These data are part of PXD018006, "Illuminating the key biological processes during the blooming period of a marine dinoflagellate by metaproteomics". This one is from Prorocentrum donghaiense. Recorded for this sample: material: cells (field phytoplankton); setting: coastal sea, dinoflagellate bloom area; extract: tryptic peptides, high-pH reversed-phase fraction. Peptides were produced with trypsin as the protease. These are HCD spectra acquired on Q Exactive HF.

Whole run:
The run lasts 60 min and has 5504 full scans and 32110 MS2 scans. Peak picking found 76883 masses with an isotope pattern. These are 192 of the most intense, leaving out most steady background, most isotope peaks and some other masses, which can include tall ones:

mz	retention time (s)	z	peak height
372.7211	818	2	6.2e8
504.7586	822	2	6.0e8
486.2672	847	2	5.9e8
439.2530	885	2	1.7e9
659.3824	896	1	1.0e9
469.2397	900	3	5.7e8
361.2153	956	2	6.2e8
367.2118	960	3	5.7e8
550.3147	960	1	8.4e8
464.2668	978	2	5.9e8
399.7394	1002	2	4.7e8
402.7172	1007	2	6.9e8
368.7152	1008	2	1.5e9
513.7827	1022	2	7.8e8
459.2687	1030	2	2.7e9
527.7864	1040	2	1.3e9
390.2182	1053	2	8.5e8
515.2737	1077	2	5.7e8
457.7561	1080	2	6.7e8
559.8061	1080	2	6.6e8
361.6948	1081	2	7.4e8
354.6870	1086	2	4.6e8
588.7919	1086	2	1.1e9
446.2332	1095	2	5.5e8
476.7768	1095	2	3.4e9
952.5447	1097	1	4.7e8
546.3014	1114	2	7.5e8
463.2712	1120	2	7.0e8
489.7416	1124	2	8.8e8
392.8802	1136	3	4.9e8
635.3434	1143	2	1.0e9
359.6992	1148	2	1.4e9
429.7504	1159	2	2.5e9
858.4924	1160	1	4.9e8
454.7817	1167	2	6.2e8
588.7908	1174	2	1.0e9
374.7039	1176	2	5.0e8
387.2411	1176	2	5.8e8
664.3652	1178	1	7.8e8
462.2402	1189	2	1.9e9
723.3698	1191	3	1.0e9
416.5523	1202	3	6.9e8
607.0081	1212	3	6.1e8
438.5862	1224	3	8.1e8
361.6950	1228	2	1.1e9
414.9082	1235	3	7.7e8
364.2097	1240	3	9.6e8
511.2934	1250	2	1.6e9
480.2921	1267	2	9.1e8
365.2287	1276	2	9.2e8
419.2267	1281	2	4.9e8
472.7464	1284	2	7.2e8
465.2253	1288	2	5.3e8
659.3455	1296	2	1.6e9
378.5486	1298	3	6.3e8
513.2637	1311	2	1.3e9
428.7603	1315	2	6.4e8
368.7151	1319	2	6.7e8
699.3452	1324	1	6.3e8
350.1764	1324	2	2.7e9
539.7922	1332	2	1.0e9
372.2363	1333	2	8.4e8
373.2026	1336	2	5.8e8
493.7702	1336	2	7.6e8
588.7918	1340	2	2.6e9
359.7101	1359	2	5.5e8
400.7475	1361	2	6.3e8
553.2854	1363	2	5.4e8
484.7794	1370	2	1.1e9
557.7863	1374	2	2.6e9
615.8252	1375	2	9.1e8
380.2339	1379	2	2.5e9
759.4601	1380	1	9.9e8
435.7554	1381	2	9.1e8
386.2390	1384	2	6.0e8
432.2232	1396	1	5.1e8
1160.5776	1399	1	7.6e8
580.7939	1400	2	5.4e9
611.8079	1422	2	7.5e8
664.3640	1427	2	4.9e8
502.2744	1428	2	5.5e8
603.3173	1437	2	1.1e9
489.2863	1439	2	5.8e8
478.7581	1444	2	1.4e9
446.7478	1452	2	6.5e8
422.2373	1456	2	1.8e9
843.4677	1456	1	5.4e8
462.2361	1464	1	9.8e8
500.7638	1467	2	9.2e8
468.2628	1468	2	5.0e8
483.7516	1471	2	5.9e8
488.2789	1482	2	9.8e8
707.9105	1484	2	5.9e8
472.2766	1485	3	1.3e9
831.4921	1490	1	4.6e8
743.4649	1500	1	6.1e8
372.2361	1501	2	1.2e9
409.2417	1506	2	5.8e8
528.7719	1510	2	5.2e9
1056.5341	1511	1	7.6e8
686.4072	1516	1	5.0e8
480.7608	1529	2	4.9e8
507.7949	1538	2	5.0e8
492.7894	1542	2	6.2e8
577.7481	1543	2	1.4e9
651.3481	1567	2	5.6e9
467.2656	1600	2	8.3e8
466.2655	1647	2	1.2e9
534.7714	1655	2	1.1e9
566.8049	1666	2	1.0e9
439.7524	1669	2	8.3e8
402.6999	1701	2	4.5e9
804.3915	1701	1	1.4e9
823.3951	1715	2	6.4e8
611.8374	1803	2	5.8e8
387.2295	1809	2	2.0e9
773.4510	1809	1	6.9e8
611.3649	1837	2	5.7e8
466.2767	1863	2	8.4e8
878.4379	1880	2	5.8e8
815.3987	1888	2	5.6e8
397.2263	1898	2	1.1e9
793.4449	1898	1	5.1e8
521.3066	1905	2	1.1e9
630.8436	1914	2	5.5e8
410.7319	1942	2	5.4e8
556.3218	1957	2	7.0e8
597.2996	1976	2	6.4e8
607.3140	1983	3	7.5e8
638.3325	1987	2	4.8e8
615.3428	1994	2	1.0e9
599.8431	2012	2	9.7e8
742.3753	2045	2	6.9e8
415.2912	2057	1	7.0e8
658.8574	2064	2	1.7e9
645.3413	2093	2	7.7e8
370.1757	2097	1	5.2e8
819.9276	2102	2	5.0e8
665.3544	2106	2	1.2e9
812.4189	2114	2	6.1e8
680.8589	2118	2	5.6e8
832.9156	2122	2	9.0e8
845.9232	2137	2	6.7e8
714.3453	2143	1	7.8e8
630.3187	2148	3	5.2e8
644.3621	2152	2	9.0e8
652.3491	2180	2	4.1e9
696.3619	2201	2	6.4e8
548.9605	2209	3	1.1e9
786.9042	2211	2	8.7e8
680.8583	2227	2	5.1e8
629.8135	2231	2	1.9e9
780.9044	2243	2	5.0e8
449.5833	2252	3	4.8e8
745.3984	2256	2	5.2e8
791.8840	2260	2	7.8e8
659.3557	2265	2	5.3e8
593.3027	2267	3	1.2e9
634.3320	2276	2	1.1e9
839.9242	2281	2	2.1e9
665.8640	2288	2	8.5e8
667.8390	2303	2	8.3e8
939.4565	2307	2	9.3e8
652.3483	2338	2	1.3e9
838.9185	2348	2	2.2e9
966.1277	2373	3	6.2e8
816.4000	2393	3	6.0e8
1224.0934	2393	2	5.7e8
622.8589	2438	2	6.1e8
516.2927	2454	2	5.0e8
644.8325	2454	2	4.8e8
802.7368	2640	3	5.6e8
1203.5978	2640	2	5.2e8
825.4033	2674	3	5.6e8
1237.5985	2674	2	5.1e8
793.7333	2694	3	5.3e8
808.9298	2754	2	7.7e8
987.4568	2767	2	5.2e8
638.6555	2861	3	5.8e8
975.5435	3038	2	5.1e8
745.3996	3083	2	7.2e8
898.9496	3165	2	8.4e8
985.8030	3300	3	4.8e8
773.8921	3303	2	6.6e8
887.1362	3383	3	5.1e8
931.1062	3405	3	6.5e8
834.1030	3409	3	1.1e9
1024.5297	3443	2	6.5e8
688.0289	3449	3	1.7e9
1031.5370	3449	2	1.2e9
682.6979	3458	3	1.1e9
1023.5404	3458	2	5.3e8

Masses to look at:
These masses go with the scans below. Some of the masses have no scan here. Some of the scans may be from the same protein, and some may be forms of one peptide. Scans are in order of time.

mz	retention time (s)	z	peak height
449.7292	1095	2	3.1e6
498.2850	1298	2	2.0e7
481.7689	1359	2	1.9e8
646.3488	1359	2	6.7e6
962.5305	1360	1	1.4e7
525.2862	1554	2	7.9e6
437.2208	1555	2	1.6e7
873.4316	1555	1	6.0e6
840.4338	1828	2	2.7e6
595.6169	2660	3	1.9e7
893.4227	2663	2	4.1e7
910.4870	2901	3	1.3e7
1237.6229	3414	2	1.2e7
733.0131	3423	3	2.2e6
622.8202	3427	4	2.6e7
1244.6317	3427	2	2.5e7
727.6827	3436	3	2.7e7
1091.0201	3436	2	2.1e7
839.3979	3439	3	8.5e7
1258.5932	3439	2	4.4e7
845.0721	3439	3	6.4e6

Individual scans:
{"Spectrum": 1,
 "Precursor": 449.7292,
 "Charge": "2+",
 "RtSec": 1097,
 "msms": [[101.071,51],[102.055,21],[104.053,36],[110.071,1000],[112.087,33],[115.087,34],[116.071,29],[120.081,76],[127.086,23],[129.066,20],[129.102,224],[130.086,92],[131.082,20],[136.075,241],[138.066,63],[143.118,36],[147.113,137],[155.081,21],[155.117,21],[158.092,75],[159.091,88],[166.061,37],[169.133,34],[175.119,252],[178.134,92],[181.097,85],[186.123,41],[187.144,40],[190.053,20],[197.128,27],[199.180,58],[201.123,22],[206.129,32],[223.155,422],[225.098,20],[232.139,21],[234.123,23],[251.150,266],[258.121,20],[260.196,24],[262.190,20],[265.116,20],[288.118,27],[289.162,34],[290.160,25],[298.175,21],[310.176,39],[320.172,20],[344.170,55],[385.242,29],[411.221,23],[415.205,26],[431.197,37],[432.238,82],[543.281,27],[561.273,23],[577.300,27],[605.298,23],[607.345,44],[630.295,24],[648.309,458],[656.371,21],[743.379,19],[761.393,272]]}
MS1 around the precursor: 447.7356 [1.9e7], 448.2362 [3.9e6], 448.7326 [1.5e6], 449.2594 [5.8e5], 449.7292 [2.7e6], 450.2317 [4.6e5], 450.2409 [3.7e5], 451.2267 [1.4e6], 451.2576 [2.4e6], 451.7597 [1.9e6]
ID: HLSEAWR
P(correct): 99%
Source protein: PROCN domain-containing protein (PCOR1329_LOCUS84103, A0ABN9YFG4, Prorocentrum cordatum)
Identified fragments: 102.055: E immonium, 110.071: H immonium, 112.087: R-NH3 immonium, 158.092: y(1)-NH3+, 159.091: W immonium, 175.119: y(1)+, 201.123: internal-LS, 223.155: a(2)+, 251.150: b(2)+, 258.121: internal-AW, 288.118: internal-SEA, 320.172: b(3)-H2O+, 344.170: y(2)-NH3+, 415.205: y(3)-NH3+, 432.238: y(3)+, 561.273: y(4)+, 630.295: y(5)-H2O+, 648.309: y(5)+, 743.379: y(6)-H2O+, 761.393: y(6)+

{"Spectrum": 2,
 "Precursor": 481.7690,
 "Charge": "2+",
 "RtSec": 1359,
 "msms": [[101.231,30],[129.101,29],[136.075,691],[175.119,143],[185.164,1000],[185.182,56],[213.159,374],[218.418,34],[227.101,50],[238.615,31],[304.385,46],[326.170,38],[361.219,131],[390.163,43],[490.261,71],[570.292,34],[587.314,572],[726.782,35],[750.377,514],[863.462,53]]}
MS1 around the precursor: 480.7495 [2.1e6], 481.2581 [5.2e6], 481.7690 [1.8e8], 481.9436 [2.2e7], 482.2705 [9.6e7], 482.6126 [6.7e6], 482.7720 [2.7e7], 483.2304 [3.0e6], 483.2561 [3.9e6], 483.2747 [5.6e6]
ID: VIYPEVSR
P(correct): 99%
Source protein: GYF domain-containing protein (PCOR1329_LOCUS21535, A0ABN9RP15, Prorocentrum cordatum)
Identified fragments: 136.075: Y immonium, 175.119: y(1)+, 185.164: a(2)+, 213.159: b(2)+, 227.101: internal-PE, 326.170: internal-PEV, 361.219: y(3)+, 390.163: internal-YPE, 490.261: y(4)+, 570.292: y(5)-NH3+, 587.314: y(5)+, 750.377: y(6)+, 863.462: y(7)+

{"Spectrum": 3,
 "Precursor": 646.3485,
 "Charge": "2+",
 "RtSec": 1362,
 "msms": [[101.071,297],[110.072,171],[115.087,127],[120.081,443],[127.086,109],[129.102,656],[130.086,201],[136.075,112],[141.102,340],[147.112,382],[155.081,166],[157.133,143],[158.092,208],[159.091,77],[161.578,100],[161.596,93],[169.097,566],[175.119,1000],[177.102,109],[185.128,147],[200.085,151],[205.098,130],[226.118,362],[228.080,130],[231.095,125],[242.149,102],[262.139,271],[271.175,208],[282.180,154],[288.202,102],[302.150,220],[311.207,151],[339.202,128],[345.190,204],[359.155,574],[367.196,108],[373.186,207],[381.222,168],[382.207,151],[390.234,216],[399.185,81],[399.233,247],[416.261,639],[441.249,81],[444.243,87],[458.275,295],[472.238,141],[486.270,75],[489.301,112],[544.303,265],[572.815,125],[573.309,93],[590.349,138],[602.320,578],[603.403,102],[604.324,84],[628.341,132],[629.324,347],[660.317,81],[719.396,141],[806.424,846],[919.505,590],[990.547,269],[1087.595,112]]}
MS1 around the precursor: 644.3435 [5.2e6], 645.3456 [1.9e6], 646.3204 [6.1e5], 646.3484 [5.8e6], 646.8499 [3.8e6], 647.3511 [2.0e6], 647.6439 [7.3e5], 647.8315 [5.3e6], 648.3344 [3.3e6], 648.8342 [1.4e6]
ID: FGPALSETVKDK
P(correct): 99%
Source protein: Uncharacterized protein (PCOR1329_LOCUS15299, A0ABN9QY62, Prorocentrum cordatum)
Identified fragments: 120.081: F immonium, 129.102: y(1)-H2O+, 130.086: y(1)-NH3+, 147.112: y(1)+, 177.102: a(2)+, 205.098: b(2)+, 226.118: internal-GPA, 262.139: y(2)+, 282.180: internal-PAL, 302.150: b(3)+, 339.202: internal-GPAL, 345.190: a(4)+, 373.186: b(4)+, 390.234: y(3)+, 444.243: internal-TVKD, 458.275: a(5)+, 486.270: b(5)+, 489.301: y(4)+, 544.303: y(10)++, 572.815: y(11)++, 573.309: b(6)+, 590.349: y(5)+, 719.396: y(6)+, 806.424: y(7)+, 919.505: y(8)+, 990.547: y(9)+, 1087.595: y(10)+

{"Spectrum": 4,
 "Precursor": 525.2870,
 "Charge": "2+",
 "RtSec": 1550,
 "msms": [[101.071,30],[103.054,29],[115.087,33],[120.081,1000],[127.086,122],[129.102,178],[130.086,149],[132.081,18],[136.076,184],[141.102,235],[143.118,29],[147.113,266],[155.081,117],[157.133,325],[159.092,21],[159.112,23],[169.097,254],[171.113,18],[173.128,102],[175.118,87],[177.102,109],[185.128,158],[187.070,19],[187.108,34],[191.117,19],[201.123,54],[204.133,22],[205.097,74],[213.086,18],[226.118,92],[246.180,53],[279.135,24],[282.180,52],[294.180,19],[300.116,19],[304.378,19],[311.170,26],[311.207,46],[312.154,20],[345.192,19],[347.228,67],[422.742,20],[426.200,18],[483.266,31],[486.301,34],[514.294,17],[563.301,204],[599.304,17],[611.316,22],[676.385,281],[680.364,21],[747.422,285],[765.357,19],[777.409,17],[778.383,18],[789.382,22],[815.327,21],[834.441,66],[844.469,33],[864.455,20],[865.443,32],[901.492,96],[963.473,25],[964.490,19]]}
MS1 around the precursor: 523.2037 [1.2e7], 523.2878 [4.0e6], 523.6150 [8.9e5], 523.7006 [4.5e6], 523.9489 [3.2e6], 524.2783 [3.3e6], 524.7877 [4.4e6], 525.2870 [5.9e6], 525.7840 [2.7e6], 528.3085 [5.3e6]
ID: FGPALSETVK selected as M+1
P(correct): 99%
Source protein: Uncharacterized protein (PCOR1329_LOCUS15299, A0ABN9QY62, Prorocentrum cordatum)
Identified fragments: 120.081: F immonium, 127.086: internal-GP-CO, 129.102: y(1)-H2O+, 130.086: y(1)-NH3+, 141.102: internal-PA-CO, 147.113: y(1)+, 155.081: internal-GP, 157.133: internal-AL-CO, 169.097: internal-PA, 173.128: internal-LS-CO, 177.102: a(2)+, 185.128: internal-AL, 201.123: internal-LS, 205.097: b(2)+, 226.118: internal-GPA, 246.180: y(2)+, 282.180: internal-PAL, 347.228: y(3)+, 422.742: y(8)++, 563.301: y(5)+, 599.304: internal-PALSET, 676.385: y(6)+, 747.422: y(7)+, 844.469: y(8)+, 901.492: y(9)+

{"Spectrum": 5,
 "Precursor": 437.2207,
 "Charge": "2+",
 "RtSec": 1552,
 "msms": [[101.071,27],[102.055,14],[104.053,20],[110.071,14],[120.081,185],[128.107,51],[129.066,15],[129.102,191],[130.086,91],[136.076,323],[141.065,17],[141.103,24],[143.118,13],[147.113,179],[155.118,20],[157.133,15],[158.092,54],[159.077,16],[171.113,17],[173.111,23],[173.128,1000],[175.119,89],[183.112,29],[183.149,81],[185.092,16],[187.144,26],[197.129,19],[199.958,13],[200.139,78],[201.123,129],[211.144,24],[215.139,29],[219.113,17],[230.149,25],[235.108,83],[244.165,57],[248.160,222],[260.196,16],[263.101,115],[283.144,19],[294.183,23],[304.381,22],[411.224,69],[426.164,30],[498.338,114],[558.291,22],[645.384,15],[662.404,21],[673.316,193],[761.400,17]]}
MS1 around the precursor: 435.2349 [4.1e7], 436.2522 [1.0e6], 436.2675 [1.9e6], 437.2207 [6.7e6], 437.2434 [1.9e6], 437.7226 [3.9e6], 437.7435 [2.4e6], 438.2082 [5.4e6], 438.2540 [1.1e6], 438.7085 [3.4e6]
ID: SLDFYTK
P(correct): 98%
Source protein: lactoylglutathione lyase (PCOR1329_LOCUS28946, A0ABN9SE02, Prorocentrum cordatum)
Identified fragments: 120.081: F immonium, 129.102: y(1)-H2O+, 130.086: y(1)-NH3+, 136.076: Y immonium, 147.113: y(1)+, 173.128: a(2)+, 183.112: b(2)-H2O+, 201.123: b(2)+, 230.149: y(2)-H2O+, 235.108: internal-DF-CO, 248.160: y(2)+, 263.101: internal-DF, 411.224: y(3)+, 426.164: internal-DFY, 558.291: y(4)+, 673.316: y(5)+

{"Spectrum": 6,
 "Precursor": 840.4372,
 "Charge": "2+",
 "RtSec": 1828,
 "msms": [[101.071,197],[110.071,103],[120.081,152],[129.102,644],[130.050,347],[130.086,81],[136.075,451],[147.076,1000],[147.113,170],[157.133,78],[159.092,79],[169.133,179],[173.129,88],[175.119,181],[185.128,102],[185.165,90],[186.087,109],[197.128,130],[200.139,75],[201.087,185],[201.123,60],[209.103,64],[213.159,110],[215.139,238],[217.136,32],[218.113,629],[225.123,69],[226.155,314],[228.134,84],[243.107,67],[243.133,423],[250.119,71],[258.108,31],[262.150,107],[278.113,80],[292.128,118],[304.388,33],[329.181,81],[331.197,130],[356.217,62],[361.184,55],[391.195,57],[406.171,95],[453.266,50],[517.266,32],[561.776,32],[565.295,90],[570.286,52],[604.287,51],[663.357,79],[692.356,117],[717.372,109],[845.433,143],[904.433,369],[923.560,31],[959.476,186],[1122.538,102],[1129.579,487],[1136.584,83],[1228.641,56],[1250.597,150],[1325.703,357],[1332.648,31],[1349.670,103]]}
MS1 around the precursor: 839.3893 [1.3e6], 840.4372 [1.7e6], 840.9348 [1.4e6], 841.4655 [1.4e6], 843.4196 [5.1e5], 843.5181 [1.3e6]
ID: KAETSSLQNYQVLAQ
P(correct): 99%
Source protein: Uncharacterized protein (PCOR1329_LOCUS66718, A0ABN9WF44, Prorocentrum cordatum)
Identified fragments: 101.071: Q immonium, 130.050: y(1)-NH3+, 136.075: Y immonium, 147.076: y(1)+, 200.139: b(2)+, 201.087: y(2)-NH3+, 218.113: y(2)+, 329.181: b(3)+, 331.197: y(3)+, 391.195: internal-YQV, 406.171: internal-QNY, 517.266: b(5)+, 561.776: b(10)++, 604.287: b(6)+, 717.372: b(7)+, 845.433: b(8)+, 959.476: b(9)+, 1122.538: b(10)+, 1250.597: b(11)+, 1332.648: b(12)-NH3+, 1349.670: b(12)+

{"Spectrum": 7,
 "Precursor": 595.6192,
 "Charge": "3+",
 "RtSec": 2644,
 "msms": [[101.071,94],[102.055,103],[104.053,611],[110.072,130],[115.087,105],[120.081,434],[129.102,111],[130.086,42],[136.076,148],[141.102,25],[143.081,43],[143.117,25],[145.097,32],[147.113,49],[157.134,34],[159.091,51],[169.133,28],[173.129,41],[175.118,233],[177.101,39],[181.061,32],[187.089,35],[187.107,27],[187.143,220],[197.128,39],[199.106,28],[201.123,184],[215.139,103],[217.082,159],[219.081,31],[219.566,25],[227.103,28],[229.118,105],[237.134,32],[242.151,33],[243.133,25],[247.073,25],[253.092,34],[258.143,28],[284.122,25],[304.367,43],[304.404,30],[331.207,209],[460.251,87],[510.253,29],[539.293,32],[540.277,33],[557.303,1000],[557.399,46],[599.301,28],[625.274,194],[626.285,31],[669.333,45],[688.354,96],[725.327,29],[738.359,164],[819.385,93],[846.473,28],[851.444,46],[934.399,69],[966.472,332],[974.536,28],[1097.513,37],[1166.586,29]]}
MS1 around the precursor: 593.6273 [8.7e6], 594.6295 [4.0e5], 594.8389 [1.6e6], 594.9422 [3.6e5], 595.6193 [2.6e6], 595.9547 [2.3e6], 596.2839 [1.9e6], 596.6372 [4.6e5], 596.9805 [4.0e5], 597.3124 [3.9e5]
ID: AAVMHDIIDMMPEGVR
P(correct): 99%
Source protein: PROCN domain-containing protein (PCOR1329_LOCUS84103, A0ABN9YFG4, Prorocentrum cordatum)
Identified fragments: 102.055: E immonium, 104.053: M immonium, 110.072: H immonium, 115.087: a(2)+, 143.081: b(2)+, 175.118: y(1)+, 199.106: internal-PE-CO, 201.123: internal-DI-CO, 219.081: internal-DM-CO, 227.103: internal-PE, 229.118: internal-DI, 242.151: b(3)+, 247.073: internal-DM, 253.092: internal-HD, 284.122: internal-PEG, 331.207: y(3)+, 460.251: y(4)+, 510.253: b(5)+, 539.293: y(5)-H2O+, 540.277: y(5)-NH3+, 557.303: y(5)+, 625.274: b(6)+, 738.359: b(7)+, 819.385: y(7)+, 851.444: b(8)+, 934.399: y(8)+, 966.472: b(9)+, 1097.513: b(10)+

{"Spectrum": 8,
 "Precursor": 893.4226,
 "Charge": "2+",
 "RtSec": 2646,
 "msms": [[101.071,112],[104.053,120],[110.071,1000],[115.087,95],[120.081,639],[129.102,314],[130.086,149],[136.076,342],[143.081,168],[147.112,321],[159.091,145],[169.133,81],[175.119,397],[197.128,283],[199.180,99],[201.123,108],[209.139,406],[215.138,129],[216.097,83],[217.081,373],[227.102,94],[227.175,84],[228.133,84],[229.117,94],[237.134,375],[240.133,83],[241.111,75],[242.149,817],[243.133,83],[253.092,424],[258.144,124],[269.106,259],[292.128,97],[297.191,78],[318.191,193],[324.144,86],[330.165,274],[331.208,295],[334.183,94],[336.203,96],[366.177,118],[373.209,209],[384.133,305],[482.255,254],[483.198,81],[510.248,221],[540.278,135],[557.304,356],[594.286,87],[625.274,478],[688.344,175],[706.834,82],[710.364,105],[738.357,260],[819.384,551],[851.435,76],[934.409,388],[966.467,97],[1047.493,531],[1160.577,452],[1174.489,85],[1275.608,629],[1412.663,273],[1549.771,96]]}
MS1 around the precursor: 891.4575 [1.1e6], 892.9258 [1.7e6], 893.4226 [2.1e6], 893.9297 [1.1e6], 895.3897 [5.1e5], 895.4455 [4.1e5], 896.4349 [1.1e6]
ID: AAVMHDIIDMMPEGVR selected as M+1
P(correct): 90%
Source protein: PROCN domain-containing protein (PCOR1329_LOCUS84103, A0ABN9YFG4, Prorocentrum cordatum)
Identified fragments: 104.053: M immonium, 110.071: H immonium, 115.087: a(2)+, 143.081: b(2)+, 175.119: y(1)+, 199.180: internal-II-CO, 201.123: internal-DI-CO, 227.102: internal-PE, 227.175: internal-II, 229.117: internal-DI, 241.111: internal-MH-CO, 242.149: b(3)+, 253.092: internal-HD, 269.106: internal-MH, 331.208: y(3)+, 366.177: internal-HDI, 384.133: internal-MHD, 482.255: a(5)+, 483.198: internal-VMHD, 510.248: b(5)+, 540.278: y(5)-NH3+, 557.304: y(5)+, 625.274: b(6)+, 688.344: y(6)+, 706.834: y(12)++, 710.364: a(7)+, 738.357: b(7)+, 819.384: y(7)+, 851.435: b(8)+, 934.409: y(8)+, 966.467: b(9)+, 1047.493: y(9)+, 1160.577: y(10)+, 1275.608: y(11)+, 1412.663: y(12)+

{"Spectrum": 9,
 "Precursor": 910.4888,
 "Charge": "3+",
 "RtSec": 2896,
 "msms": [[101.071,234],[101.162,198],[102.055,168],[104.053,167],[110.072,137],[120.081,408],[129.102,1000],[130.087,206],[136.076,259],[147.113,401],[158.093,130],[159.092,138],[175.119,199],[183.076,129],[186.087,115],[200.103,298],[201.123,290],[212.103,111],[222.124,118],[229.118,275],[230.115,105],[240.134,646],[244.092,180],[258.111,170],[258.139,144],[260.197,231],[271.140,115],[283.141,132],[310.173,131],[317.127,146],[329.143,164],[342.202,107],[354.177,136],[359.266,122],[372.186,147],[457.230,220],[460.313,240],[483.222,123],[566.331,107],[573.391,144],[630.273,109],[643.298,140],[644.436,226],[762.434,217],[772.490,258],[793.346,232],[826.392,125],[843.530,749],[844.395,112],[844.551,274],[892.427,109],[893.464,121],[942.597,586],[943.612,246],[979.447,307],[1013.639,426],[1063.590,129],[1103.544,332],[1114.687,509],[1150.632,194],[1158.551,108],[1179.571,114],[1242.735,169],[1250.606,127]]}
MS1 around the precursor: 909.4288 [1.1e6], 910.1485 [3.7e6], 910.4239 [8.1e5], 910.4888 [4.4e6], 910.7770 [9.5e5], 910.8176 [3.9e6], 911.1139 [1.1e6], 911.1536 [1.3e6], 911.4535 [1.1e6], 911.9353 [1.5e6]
ID: EKNEETIKDAQEAQTAVAQALTVLK selected as M+1
P(correct): 98%
Source protein: Uncharacterized protein (PCOR1329_LOCUS41993, A0ABN9TTW1, Prorocentrum cordatum)
Identified fragments: 101.071: Q immonium, 102.055: a(1)+, 129.102: y(1)-H2O+, 130.087: y(1)-NH3+, 147.113: y(1)+, 200.103: internal-AQ, 201.123: internal-TV, 212.103: internal-QT-H2O, 230.115: internal-QT, 240.134: b(2)-H2O+, 244.092: internal-NE, 260.197: y(2)+, 271.140: internal-AQA, 329.143: internal-AQE, 354.177: b(3)-H2O+, 359.266: y(3)+, 372.186: b(3)+, 460.313: y(4)+, 483.222: b(4)-H2O+, 573.391: y(5)+, 630.273: b(5)+, 644.436: y(6)+, 772.490: y(7)+, 826.392: b(7)-H2O+, 843.530: y(8)+, 844.395: b(7)+, 942.597: y(9)+, 1013.639: y(10)+, 1114.687: y(11)+, 1158.551: b(10)+, 1242.735: y(12)+

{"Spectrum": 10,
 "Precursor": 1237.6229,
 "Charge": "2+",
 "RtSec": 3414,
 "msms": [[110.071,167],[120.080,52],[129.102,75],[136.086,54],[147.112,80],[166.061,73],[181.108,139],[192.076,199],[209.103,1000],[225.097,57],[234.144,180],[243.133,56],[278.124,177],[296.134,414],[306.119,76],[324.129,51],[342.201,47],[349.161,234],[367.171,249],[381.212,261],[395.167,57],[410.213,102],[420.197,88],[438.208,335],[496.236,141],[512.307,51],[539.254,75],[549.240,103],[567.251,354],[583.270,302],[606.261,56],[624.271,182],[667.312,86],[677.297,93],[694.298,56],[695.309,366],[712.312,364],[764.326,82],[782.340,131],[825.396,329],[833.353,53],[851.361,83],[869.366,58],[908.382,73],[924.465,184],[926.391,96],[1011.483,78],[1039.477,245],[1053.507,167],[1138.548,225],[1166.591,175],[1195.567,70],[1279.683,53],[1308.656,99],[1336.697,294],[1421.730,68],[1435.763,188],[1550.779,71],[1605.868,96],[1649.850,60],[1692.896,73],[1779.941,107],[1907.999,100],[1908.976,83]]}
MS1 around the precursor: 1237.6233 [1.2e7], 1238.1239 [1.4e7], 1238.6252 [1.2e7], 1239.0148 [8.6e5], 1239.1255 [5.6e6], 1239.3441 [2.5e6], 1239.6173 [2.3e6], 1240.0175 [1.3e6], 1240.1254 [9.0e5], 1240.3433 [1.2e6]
ID: AHSAADGASSGIIGLLEVIESDFSK
P(correct): 95%
Source protein: Uncharacterized protein (PCOR1329_LOCUS66718, A0ABN9WF44, Prorocentrum cordatum)
Identified fragments: 110.071: H immonium, 120.080: F immonium, 129.102: y(1)-H2O+, 147.112: y(1)+, 181.108: a(2)+, 209.103: b(2)+, 225.097: internal-HS, 234.144: y(2)+, 243.133: internal-LE, 278.124: b(3)-H2O+, 296.134: b(3)+, 342.201: internal-LEV, 349.161: b(4)-H2O+, 367.171: b(4)+, 381.212: y(3)+, 410.213: a(5)+, 420.197: b(5)-H2O+, 438.208: b(5)+, 496.236: y(4)+, 583.270: y(5)+, 694.298: y(6)-H2O+, 712.312: y(6)+, 825.396: y(7)+, 924.465: y(8)+, 1053.507: y(9)+, 1138.548: b(13)+, 1166.591: y(10)+, 1195.567: b(14)+, 1279.683: y(11)+, 1308.656: b(15)+, 1336.697: y(12)+, 1421.730: b(16)+, 1550.779: b(17)+, 1649.850: b(18)+

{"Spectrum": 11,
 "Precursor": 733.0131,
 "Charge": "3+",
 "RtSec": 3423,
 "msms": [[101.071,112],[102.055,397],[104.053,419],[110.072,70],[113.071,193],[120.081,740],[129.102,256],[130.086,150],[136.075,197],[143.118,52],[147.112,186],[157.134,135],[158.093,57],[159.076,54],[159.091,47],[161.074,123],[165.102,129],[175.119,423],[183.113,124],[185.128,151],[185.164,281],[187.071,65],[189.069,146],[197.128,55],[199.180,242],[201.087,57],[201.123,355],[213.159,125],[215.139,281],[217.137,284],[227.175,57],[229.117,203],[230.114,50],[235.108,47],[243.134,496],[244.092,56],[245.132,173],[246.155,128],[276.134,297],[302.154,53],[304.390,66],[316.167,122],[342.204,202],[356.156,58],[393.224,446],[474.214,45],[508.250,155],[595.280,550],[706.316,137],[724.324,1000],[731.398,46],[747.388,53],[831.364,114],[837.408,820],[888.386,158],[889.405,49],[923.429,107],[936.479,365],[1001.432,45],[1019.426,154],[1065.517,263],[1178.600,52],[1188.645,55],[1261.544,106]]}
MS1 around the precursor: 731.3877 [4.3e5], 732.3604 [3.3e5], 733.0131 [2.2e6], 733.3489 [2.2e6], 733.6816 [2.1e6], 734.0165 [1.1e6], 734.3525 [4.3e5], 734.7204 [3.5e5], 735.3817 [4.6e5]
ID: GM(ox)GGEAGGVVGMLEVIESDFAR
P(correct): 85%
Close rivals: GMGGEAGGVVGM(ox)LEVIESDFAR, probability 15%
Source protein: a variant or close relative of Uncharacterized protein (PCOR1329_LOCUS41993, A0ABN9TTW1, Prorocentrum cordatum)
Identified fragments (top candidate): 102.055: E immonium, 104.053: M immonium, 120.081: F immonium, 158.093: y(1)-NH3+, 159.076: internal-GE-CO, 161.074: internal-GM-CO, 175.119: y(1)+, 185.164: internal-VI-CO, 187.071: internal-GE, 189.069: internal-GM, 201.087: internal-EA, 201.123: internal-EV-CO, 213.159: internal-VI, 215.139: internal-LE-CO, 217.137: internal-ML-CO, 229.117: internal-EV, 243.134: internal-LE, 244.092: internal-GGE, 245.132: internal-ML, 246.155: y(2)+, 302.154: internal-GML, 342.204: internal-LEV, 393.224: y(3)+, 508.250: y(4)+, 595.280: y(5)+, 706.316: y(6)-H2O+, 724.324: y(6)+, 831.364: b(10)+, 837.408: y(7)+, 888.386: b(11)+, 936.479: y(8)+, 1019.426: b(12)+, 1065.517: y(9)+, 1178.600: y(10)+, 1261.544: b(14)+

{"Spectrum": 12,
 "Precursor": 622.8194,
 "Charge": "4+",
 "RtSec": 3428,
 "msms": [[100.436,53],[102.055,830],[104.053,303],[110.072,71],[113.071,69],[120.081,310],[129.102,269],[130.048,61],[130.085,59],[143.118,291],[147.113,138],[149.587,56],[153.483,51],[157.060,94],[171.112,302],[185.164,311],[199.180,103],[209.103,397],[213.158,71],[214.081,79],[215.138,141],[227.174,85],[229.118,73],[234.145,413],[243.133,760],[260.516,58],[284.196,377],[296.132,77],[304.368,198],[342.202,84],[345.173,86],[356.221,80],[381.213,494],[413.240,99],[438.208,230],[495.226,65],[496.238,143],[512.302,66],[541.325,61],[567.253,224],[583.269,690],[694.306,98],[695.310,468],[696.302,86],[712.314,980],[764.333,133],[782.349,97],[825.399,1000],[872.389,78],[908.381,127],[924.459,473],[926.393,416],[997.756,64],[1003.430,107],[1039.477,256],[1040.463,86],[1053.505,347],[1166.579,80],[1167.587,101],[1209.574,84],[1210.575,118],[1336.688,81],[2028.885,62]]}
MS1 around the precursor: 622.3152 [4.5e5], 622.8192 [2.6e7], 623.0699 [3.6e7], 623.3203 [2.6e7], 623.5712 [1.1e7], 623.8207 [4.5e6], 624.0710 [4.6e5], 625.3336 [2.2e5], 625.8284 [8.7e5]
ID: no confident match

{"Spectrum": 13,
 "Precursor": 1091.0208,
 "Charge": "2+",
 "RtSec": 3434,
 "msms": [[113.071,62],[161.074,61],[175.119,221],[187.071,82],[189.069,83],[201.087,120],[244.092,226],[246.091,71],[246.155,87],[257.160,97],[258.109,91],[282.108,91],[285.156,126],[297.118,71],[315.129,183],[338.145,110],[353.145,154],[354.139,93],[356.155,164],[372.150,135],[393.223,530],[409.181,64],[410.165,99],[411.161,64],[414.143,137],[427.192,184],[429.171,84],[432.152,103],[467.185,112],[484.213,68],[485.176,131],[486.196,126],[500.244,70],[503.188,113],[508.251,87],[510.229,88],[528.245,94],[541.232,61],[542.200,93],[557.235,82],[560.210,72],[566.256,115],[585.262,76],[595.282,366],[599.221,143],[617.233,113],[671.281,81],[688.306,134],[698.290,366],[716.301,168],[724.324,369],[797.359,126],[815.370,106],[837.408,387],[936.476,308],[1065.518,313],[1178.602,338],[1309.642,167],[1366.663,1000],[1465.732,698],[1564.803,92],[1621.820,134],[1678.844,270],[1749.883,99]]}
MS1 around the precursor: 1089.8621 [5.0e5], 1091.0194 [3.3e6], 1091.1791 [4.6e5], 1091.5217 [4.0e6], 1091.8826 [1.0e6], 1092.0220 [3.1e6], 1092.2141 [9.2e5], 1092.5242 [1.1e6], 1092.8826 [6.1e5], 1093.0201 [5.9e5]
Relative to scan 11, this peptide measures about 15.99 Da lighter. Shared peaks include scan 11's y(3)+, y(4)+, y(5)+, y(6)+, y(7)+, y(8)+, y(9)+ and y(10)+. Shifted by that mass: that scan's b(10)+ to 815.370.
ID: GMGGEAGGVVGMLEVIESDFAR
P(correct): 99%
Source protein: a variant or close relative of Uncharacterized protein (PCOR1329_LOCUS41993, A0ABN9TTW1, Prorocentrum cordatum)
Identified fragments: 161.074: a(2)+, 175.119: y(1)+, 187.071: internal-GE, 189.069: b(2)+, 201.087: internal-EA, 244.092: internal-GGE, 246.091: b(3)+, 246.155: y(2)+, 258.109: internal-GEA, 285.156: internal-AGGV, 315.129: internal-GGEA, 393.223: y(3)+, 414.143: b(5)-H2O+, 432.152: b(5)+, 485.176: b(6)-H2O+, 503.188: b(6)+, 508.251: y(4)+, 542.200: b(7)-H2O+, 560.210: b(7)+, 595.282: y(5)+, 599.221: b(8)-H2O+, 617.233: b(8)+, 688.306: a(9)+, 698.290: b(9)-H2O+, 716.301: b(9)+, 724.324: y(6)+, 797.359: b(10)-H2O+, 815.370: b(10)+, 837.408: y(7)+, 936.476: y(8)+, 1065.518: y(9)+, 1178.602: y(10)+, 1309.642: y(11)+, 1366.663: y(12)+, 1465.732: y(13)+, 1564.803: y(14)+, 1621.820: y(15)+, 1678.844: y(16)+, 1749.883: y(17)+

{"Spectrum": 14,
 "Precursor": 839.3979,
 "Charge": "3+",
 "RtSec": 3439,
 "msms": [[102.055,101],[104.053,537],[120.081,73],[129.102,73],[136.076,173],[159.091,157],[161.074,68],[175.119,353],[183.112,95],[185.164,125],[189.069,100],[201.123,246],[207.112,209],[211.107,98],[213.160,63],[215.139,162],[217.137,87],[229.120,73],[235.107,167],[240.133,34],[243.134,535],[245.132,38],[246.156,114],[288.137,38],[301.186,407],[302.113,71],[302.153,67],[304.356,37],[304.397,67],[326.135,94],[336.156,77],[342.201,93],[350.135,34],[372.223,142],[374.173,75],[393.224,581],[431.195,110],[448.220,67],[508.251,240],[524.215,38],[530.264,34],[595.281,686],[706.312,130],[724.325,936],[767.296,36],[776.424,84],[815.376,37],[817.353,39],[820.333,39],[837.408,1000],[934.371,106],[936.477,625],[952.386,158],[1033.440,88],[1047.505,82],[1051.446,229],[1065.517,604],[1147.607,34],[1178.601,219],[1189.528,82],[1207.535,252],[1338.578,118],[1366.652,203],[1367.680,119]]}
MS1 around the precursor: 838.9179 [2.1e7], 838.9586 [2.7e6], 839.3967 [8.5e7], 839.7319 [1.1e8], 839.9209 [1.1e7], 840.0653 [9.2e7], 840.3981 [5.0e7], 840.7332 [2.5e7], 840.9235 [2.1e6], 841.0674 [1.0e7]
Relative to scan 13, this peptide measures about 335.14 Da heavier. Recurring here: that scan's y(4)+, y(5)+, y(6)+, y(7)+, y(8)+, y(9)+, y(10)+ and y(12)+. Moved by the same mass: scan 13's b(2)+ to 524.215 (b(5)+ here), b(5)+ to 767.296 (b(8)+ here), b(8)+ to 952.386 (b(11)+ here), b(9)+ to 1051.446 (b(12)+ here).
ID: AYTGMGGEAGGVVGMLEVIESDFAR
P(correct): 99%
Source protein: a variant or close relative of Uncharacterized protein (PCOR1329_LOCUS41993, A0ABN9TTW1, Prorocentrum cordatum)
Identified fragments: 102.055: E immonium, 104.053: M immonium, 120.081: F immonium, 136.076: Y immonium, 161.074: internal-GM-CO, 175.119: y(1)+, 185.164: internal-VI-CO, 189.069: internal-GM, 207.112: a(2)+, 213.160: internal-VI, 215.139: internal-LE-CO, 217.137: internal-ML-CO, 235.107: b(2)+, 243.134: internal-LE, 245.132: internal-ML, 246.156: y(2)+, 288.137: internal-VGM, 302.153: internal-GML, 336.156: b(3)+, 342.201: internal-LEV, 350.135: internal-SDF, 374.173: internal-MLE, 393.224: y(3)+, 431.195: internal-GMLE, 508.251: y(4)+, 524.215: b(5)+, 595.281: y(5)+, 706.312: y(6)-H2O+, 724.325: y(6)+, 767.296: b(8)+, 820.333: b(9)-H2O+, 837.408: y(7)+, 934.371: b(11)-H2O+, 936.477: y(8)+, 952.386: b(11)+, 1033.440: b(12)-H2O+, 1047.505: y(9)-H2O+, 1051.446: b(12)+, 1065.517: y(9)+, 1178.601: y(10)+, 1189.528: b(14)-H2O+, 1207.535: b(14)+, 1338.578: b(15)+, 1366.652: y(12)+

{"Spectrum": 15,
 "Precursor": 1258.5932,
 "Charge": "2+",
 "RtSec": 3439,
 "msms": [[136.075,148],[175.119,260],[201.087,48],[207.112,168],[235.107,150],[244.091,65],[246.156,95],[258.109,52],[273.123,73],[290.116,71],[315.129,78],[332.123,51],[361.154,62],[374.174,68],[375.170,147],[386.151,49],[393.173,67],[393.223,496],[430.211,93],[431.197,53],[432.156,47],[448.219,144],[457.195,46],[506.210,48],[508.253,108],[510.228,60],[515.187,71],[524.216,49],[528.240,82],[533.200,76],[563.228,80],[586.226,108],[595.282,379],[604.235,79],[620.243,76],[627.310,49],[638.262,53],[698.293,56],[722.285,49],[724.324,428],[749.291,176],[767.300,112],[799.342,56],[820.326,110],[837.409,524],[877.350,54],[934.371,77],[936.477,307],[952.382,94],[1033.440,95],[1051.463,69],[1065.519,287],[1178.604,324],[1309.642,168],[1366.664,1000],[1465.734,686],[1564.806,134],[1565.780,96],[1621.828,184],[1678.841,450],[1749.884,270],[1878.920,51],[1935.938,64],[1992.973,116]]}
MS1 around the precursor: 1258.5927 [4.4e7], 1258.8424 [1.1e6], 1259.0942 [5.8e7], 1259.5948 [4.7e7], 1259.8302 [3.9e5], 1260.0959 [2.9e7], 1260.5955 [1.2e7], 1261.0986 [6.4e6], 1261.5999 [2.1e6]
Same neutral mass as scan 14, at another charge and at about the same time. Recurring here: that scan's y(4)+, y(5)+, y(6)+, y(7)+, y(8)+, y(9)+, y(10)+ and y(12)+.
ID: AYTGMGGEAGGVVGMLEVIESDFAR
P(correct): 99%
Source protein: a variant or close relative of Uncharacterized protein (PCOR1329_LOCUS41993, A0ABN9TTW1, Prorocentrum cordatum)
Identified fragments: 136.075: Y immonium, 175.119: y(1)+, 201.087: internal-EA, 207.112: a(2)+, 235.107: b(2)+, 244.091: internal-GGE, 246.156: y(2)+, 258.109: internal-GEA, 290.116: internal-TGM, 315.129: internal-GGEA, 374.174: internal-MLE, 375.170: b(4)-H2O+, 393.173: b(4)+, 393.223: y(3)+, 431.197: internal-GMLE, 506.210: b(5)-H2O+, 508.253: y(4)+, 524.216: b(5)+, 563.228: b(6)-H2O+, 595.282: y(5)+, 620.243: b(7)-H2O+, 638.262: b(7)+, 724.324: y(6)+, 749.291: b(8)-H2O+, 767.300: b(8)+, 820.326: b(9)-H2O+, 837.409: y(7)+, 877.350: b(10)-H2O+, 934.371: b(11)-H2O+, 936.477: y(8)+, 952.382: b(11)+, 1033.440: b(12)-H2O+, 1065.519: y(9)+, 1178.604: y(10)+, 1309.642: y(11)+, 1366.664: y(12)+, 1465.734: y(13)+, 1564.806: y(14)+, 1621.828: y(15)+, 1678.841: y(16)+, 1749.884: y(17)+, 1878.920: y(18)+, 1935.938: y(19)+, 1992.973: y(20)+

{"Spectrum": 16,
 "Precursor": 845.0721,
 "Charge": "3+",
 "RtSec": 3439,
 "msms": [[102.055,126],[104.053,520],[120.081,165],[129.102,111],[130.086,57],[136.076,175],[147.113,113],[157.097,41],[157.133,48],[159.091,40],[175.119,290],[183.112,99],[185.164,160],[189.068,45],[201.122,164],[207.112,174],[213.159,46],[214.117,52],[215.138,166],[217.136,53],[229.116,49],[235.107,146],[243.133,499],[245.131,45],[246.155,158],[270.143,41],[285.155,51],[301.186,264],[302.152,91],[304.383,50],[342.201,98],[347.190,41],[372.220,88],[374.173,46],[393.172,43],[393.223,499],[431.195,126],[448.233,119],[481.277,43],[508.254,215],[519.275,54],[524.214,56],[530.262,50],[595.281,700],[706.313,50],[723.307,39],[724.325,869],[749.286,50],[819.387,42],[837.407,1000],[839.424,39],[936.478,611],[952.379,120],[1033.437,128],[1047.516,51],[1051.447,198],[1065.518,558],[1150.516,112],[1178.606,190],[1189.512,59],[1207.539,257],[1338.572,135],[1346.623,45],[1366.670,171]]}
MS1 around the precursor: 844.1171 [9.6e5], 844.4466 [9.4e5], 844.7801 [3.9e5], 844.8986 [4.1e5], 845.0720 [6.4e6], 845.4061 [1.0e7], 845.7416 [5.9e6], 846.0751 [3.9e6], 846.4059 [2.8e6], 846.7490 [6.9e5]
ID: AYTGMGGEAGGVVGM(ox)LEVIESDFAR selected as M+1
P(correct): 90%
Source protein: a variant or close relative of Uncharacterized protein (PCOR1329_LOCUS41993, A0ABN9TTW1, Prorocentrum cordatum)
Identified fragments: 102.055: E immonium, 104.053: M immonium, 120.081: F immonium, 129.102: internal-GV-CO, 136.076: Y immonium, 157.097: internal-GV, 175.119: y(1)+, 185.164: internal-VI-CO, 189.068: internal-GM, 201.122: internal-EV-CO, 207.112: a(2)+, 213.159: internal-VI, 214.117: internal-GGV, 215.138: internal-LE-CO, 229.116: internal-EV, 235.107: b(2)+, 243.133: internal-LE, 246.155: y(2)+, 285.155: internal-AGGV, 342.201: internal-LEV, 393.172: b(4)+, 393.223: y(3)+, 508.254: y(4)+, 524.214: b(5)+, 595.281: y(5)+, 706.313: y(6)-H2O+, 724.325: y(6)+, 749.286: b(8)-H2O+, 837.407: y(7)+, 936.478: y(8)+, 952.379: b(11)+, 1033.437: b(12)-H2O+, 1047.516: y(9)-H2O+, 1051.447: b(12)+, 1065.518: y(9)+, 1150.516: b(13)+, 1178.606: y(10)+, 1207.539: b(14)+

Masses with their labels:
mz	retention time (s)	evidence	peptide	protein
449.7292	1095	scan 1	HLSEAWR	PROCN domain-containing protein (A0ABN9YFG4)
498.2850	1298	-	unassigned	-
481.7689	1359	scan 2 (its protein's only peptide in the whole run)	VIYPEVSR	GYF domain-containing protein (A0ABN9RP15) (rests on one peptide)
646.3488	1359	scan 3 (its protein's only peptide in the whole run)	FGPALSETVKDK	Uncharacterized protein (A0ABN9QY62) (rests on one peptide)
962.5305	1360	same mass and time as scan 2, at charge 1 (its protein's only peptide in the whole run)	VIYPEVSR	GYF domain-containing protein (A0ABN9RP15) (rests on one peptide)
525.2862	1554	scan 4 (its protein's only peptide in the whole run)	FGPALSETVK selected as M+1	Uncharacterized protein (A0ABN9QY62) (rests on one peptide)
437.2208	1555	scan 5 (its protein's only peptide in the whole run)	SLDFYTK	lactoylglutathione lyase (A0ABN9SE02) (rests on one peptide)
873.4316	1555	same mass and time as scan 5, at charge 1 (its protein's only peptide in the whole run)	SLDFYTK	lactoylglutathione lyase (A0ABN9SE02) (rests on one peptide)
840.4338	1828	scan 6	KAETSSLQNYQVLAQ	Uncharacterized protein (A0ABN9WF44)
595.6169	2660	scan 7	AAVMHDIIDMMPEGVR	PROCN domain-containing protein (A0ABN9YFG4)
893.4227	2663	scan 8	AAVMHDIIDMMPEGVR selected as M+1	PROCN domain-containing protein (A0ABN9YFG4)
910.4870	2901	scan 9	EKNEETIKDAQEAQTAVAQALTVLK selected as M+1	Uncharacterized protein (A0ABN9TTW1)
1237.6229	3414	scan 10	AHSAADGASSGIIGLLEVIESDFSK	Uncharacterized protein (A0ABN9WF44)
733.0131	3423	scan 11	GM(ox)GGEAGGVVGMLEVIESDFAR (site uncertain)	a variant or close relative of Uncharacterized protein (A0ABN9TTW1)
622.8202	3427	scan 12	unassigned	-
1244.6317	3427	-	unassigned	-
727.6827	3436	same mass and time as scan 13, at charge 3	GMGGEAGGVVGMLEVIESDFAR	a variant or close relative of Uncharacterized protein (A0ABN9TTW1)
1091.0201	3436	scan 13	GMGGEAGGVVGMLEVIESDFAR	a variant or close relative of Uncharacterized protein (A0ABN9TTW1)
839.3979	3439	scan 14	AYTGMGGEAGGVVGMLEVIESDFAR	a variant or close relative of Uncharacterized protein (A0ABN9TTW1)
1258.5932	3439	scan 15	AYTGMGGEAGGVVGMLEVIESDFAR	a variant or close relative of Uncharacterized protein (A0ABN9TTW1)
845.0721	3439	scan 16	AYTGMGGEAGGVVGM(ox)LEVIESDFAR selected as M+1	a variant or close relative of Uncharacterized protein (A0ABN9TTW1)

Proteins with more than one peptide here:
- Scans 1, 7 and 8: 2 peptides of PROCN domain-containing protein (PCOR1329_LOCUS84103, A0ABN9YFG4, Prorocentrum cordatum). These scans cover residues 52-67 and 77-83 of its 158 residues.
- Scans 3 and 4: 2 peptides of Uncharacterized protein (PCOR1329_LOCUS15299, A0ABN9QY62, Prorocentrum cordatum). These scans cover residues 158-169 of its 200 residues.
- Scans 6 and 10: 2 peptides of Uncharacterized protein (PCOR1329_LOCUS66718, A0ABN9WF44, Prorocentrum cordatum). These scans cover residues 237-251 and 519-543 of its 668 residues.
- Scans 9, 11, 13, 14, 15 and 16: 3 peptides of Uncharacterized protein (PCOR1329_LOCUS41993, A0ABN9TTW1, Prorocentrum cordatum) or of its close relatives.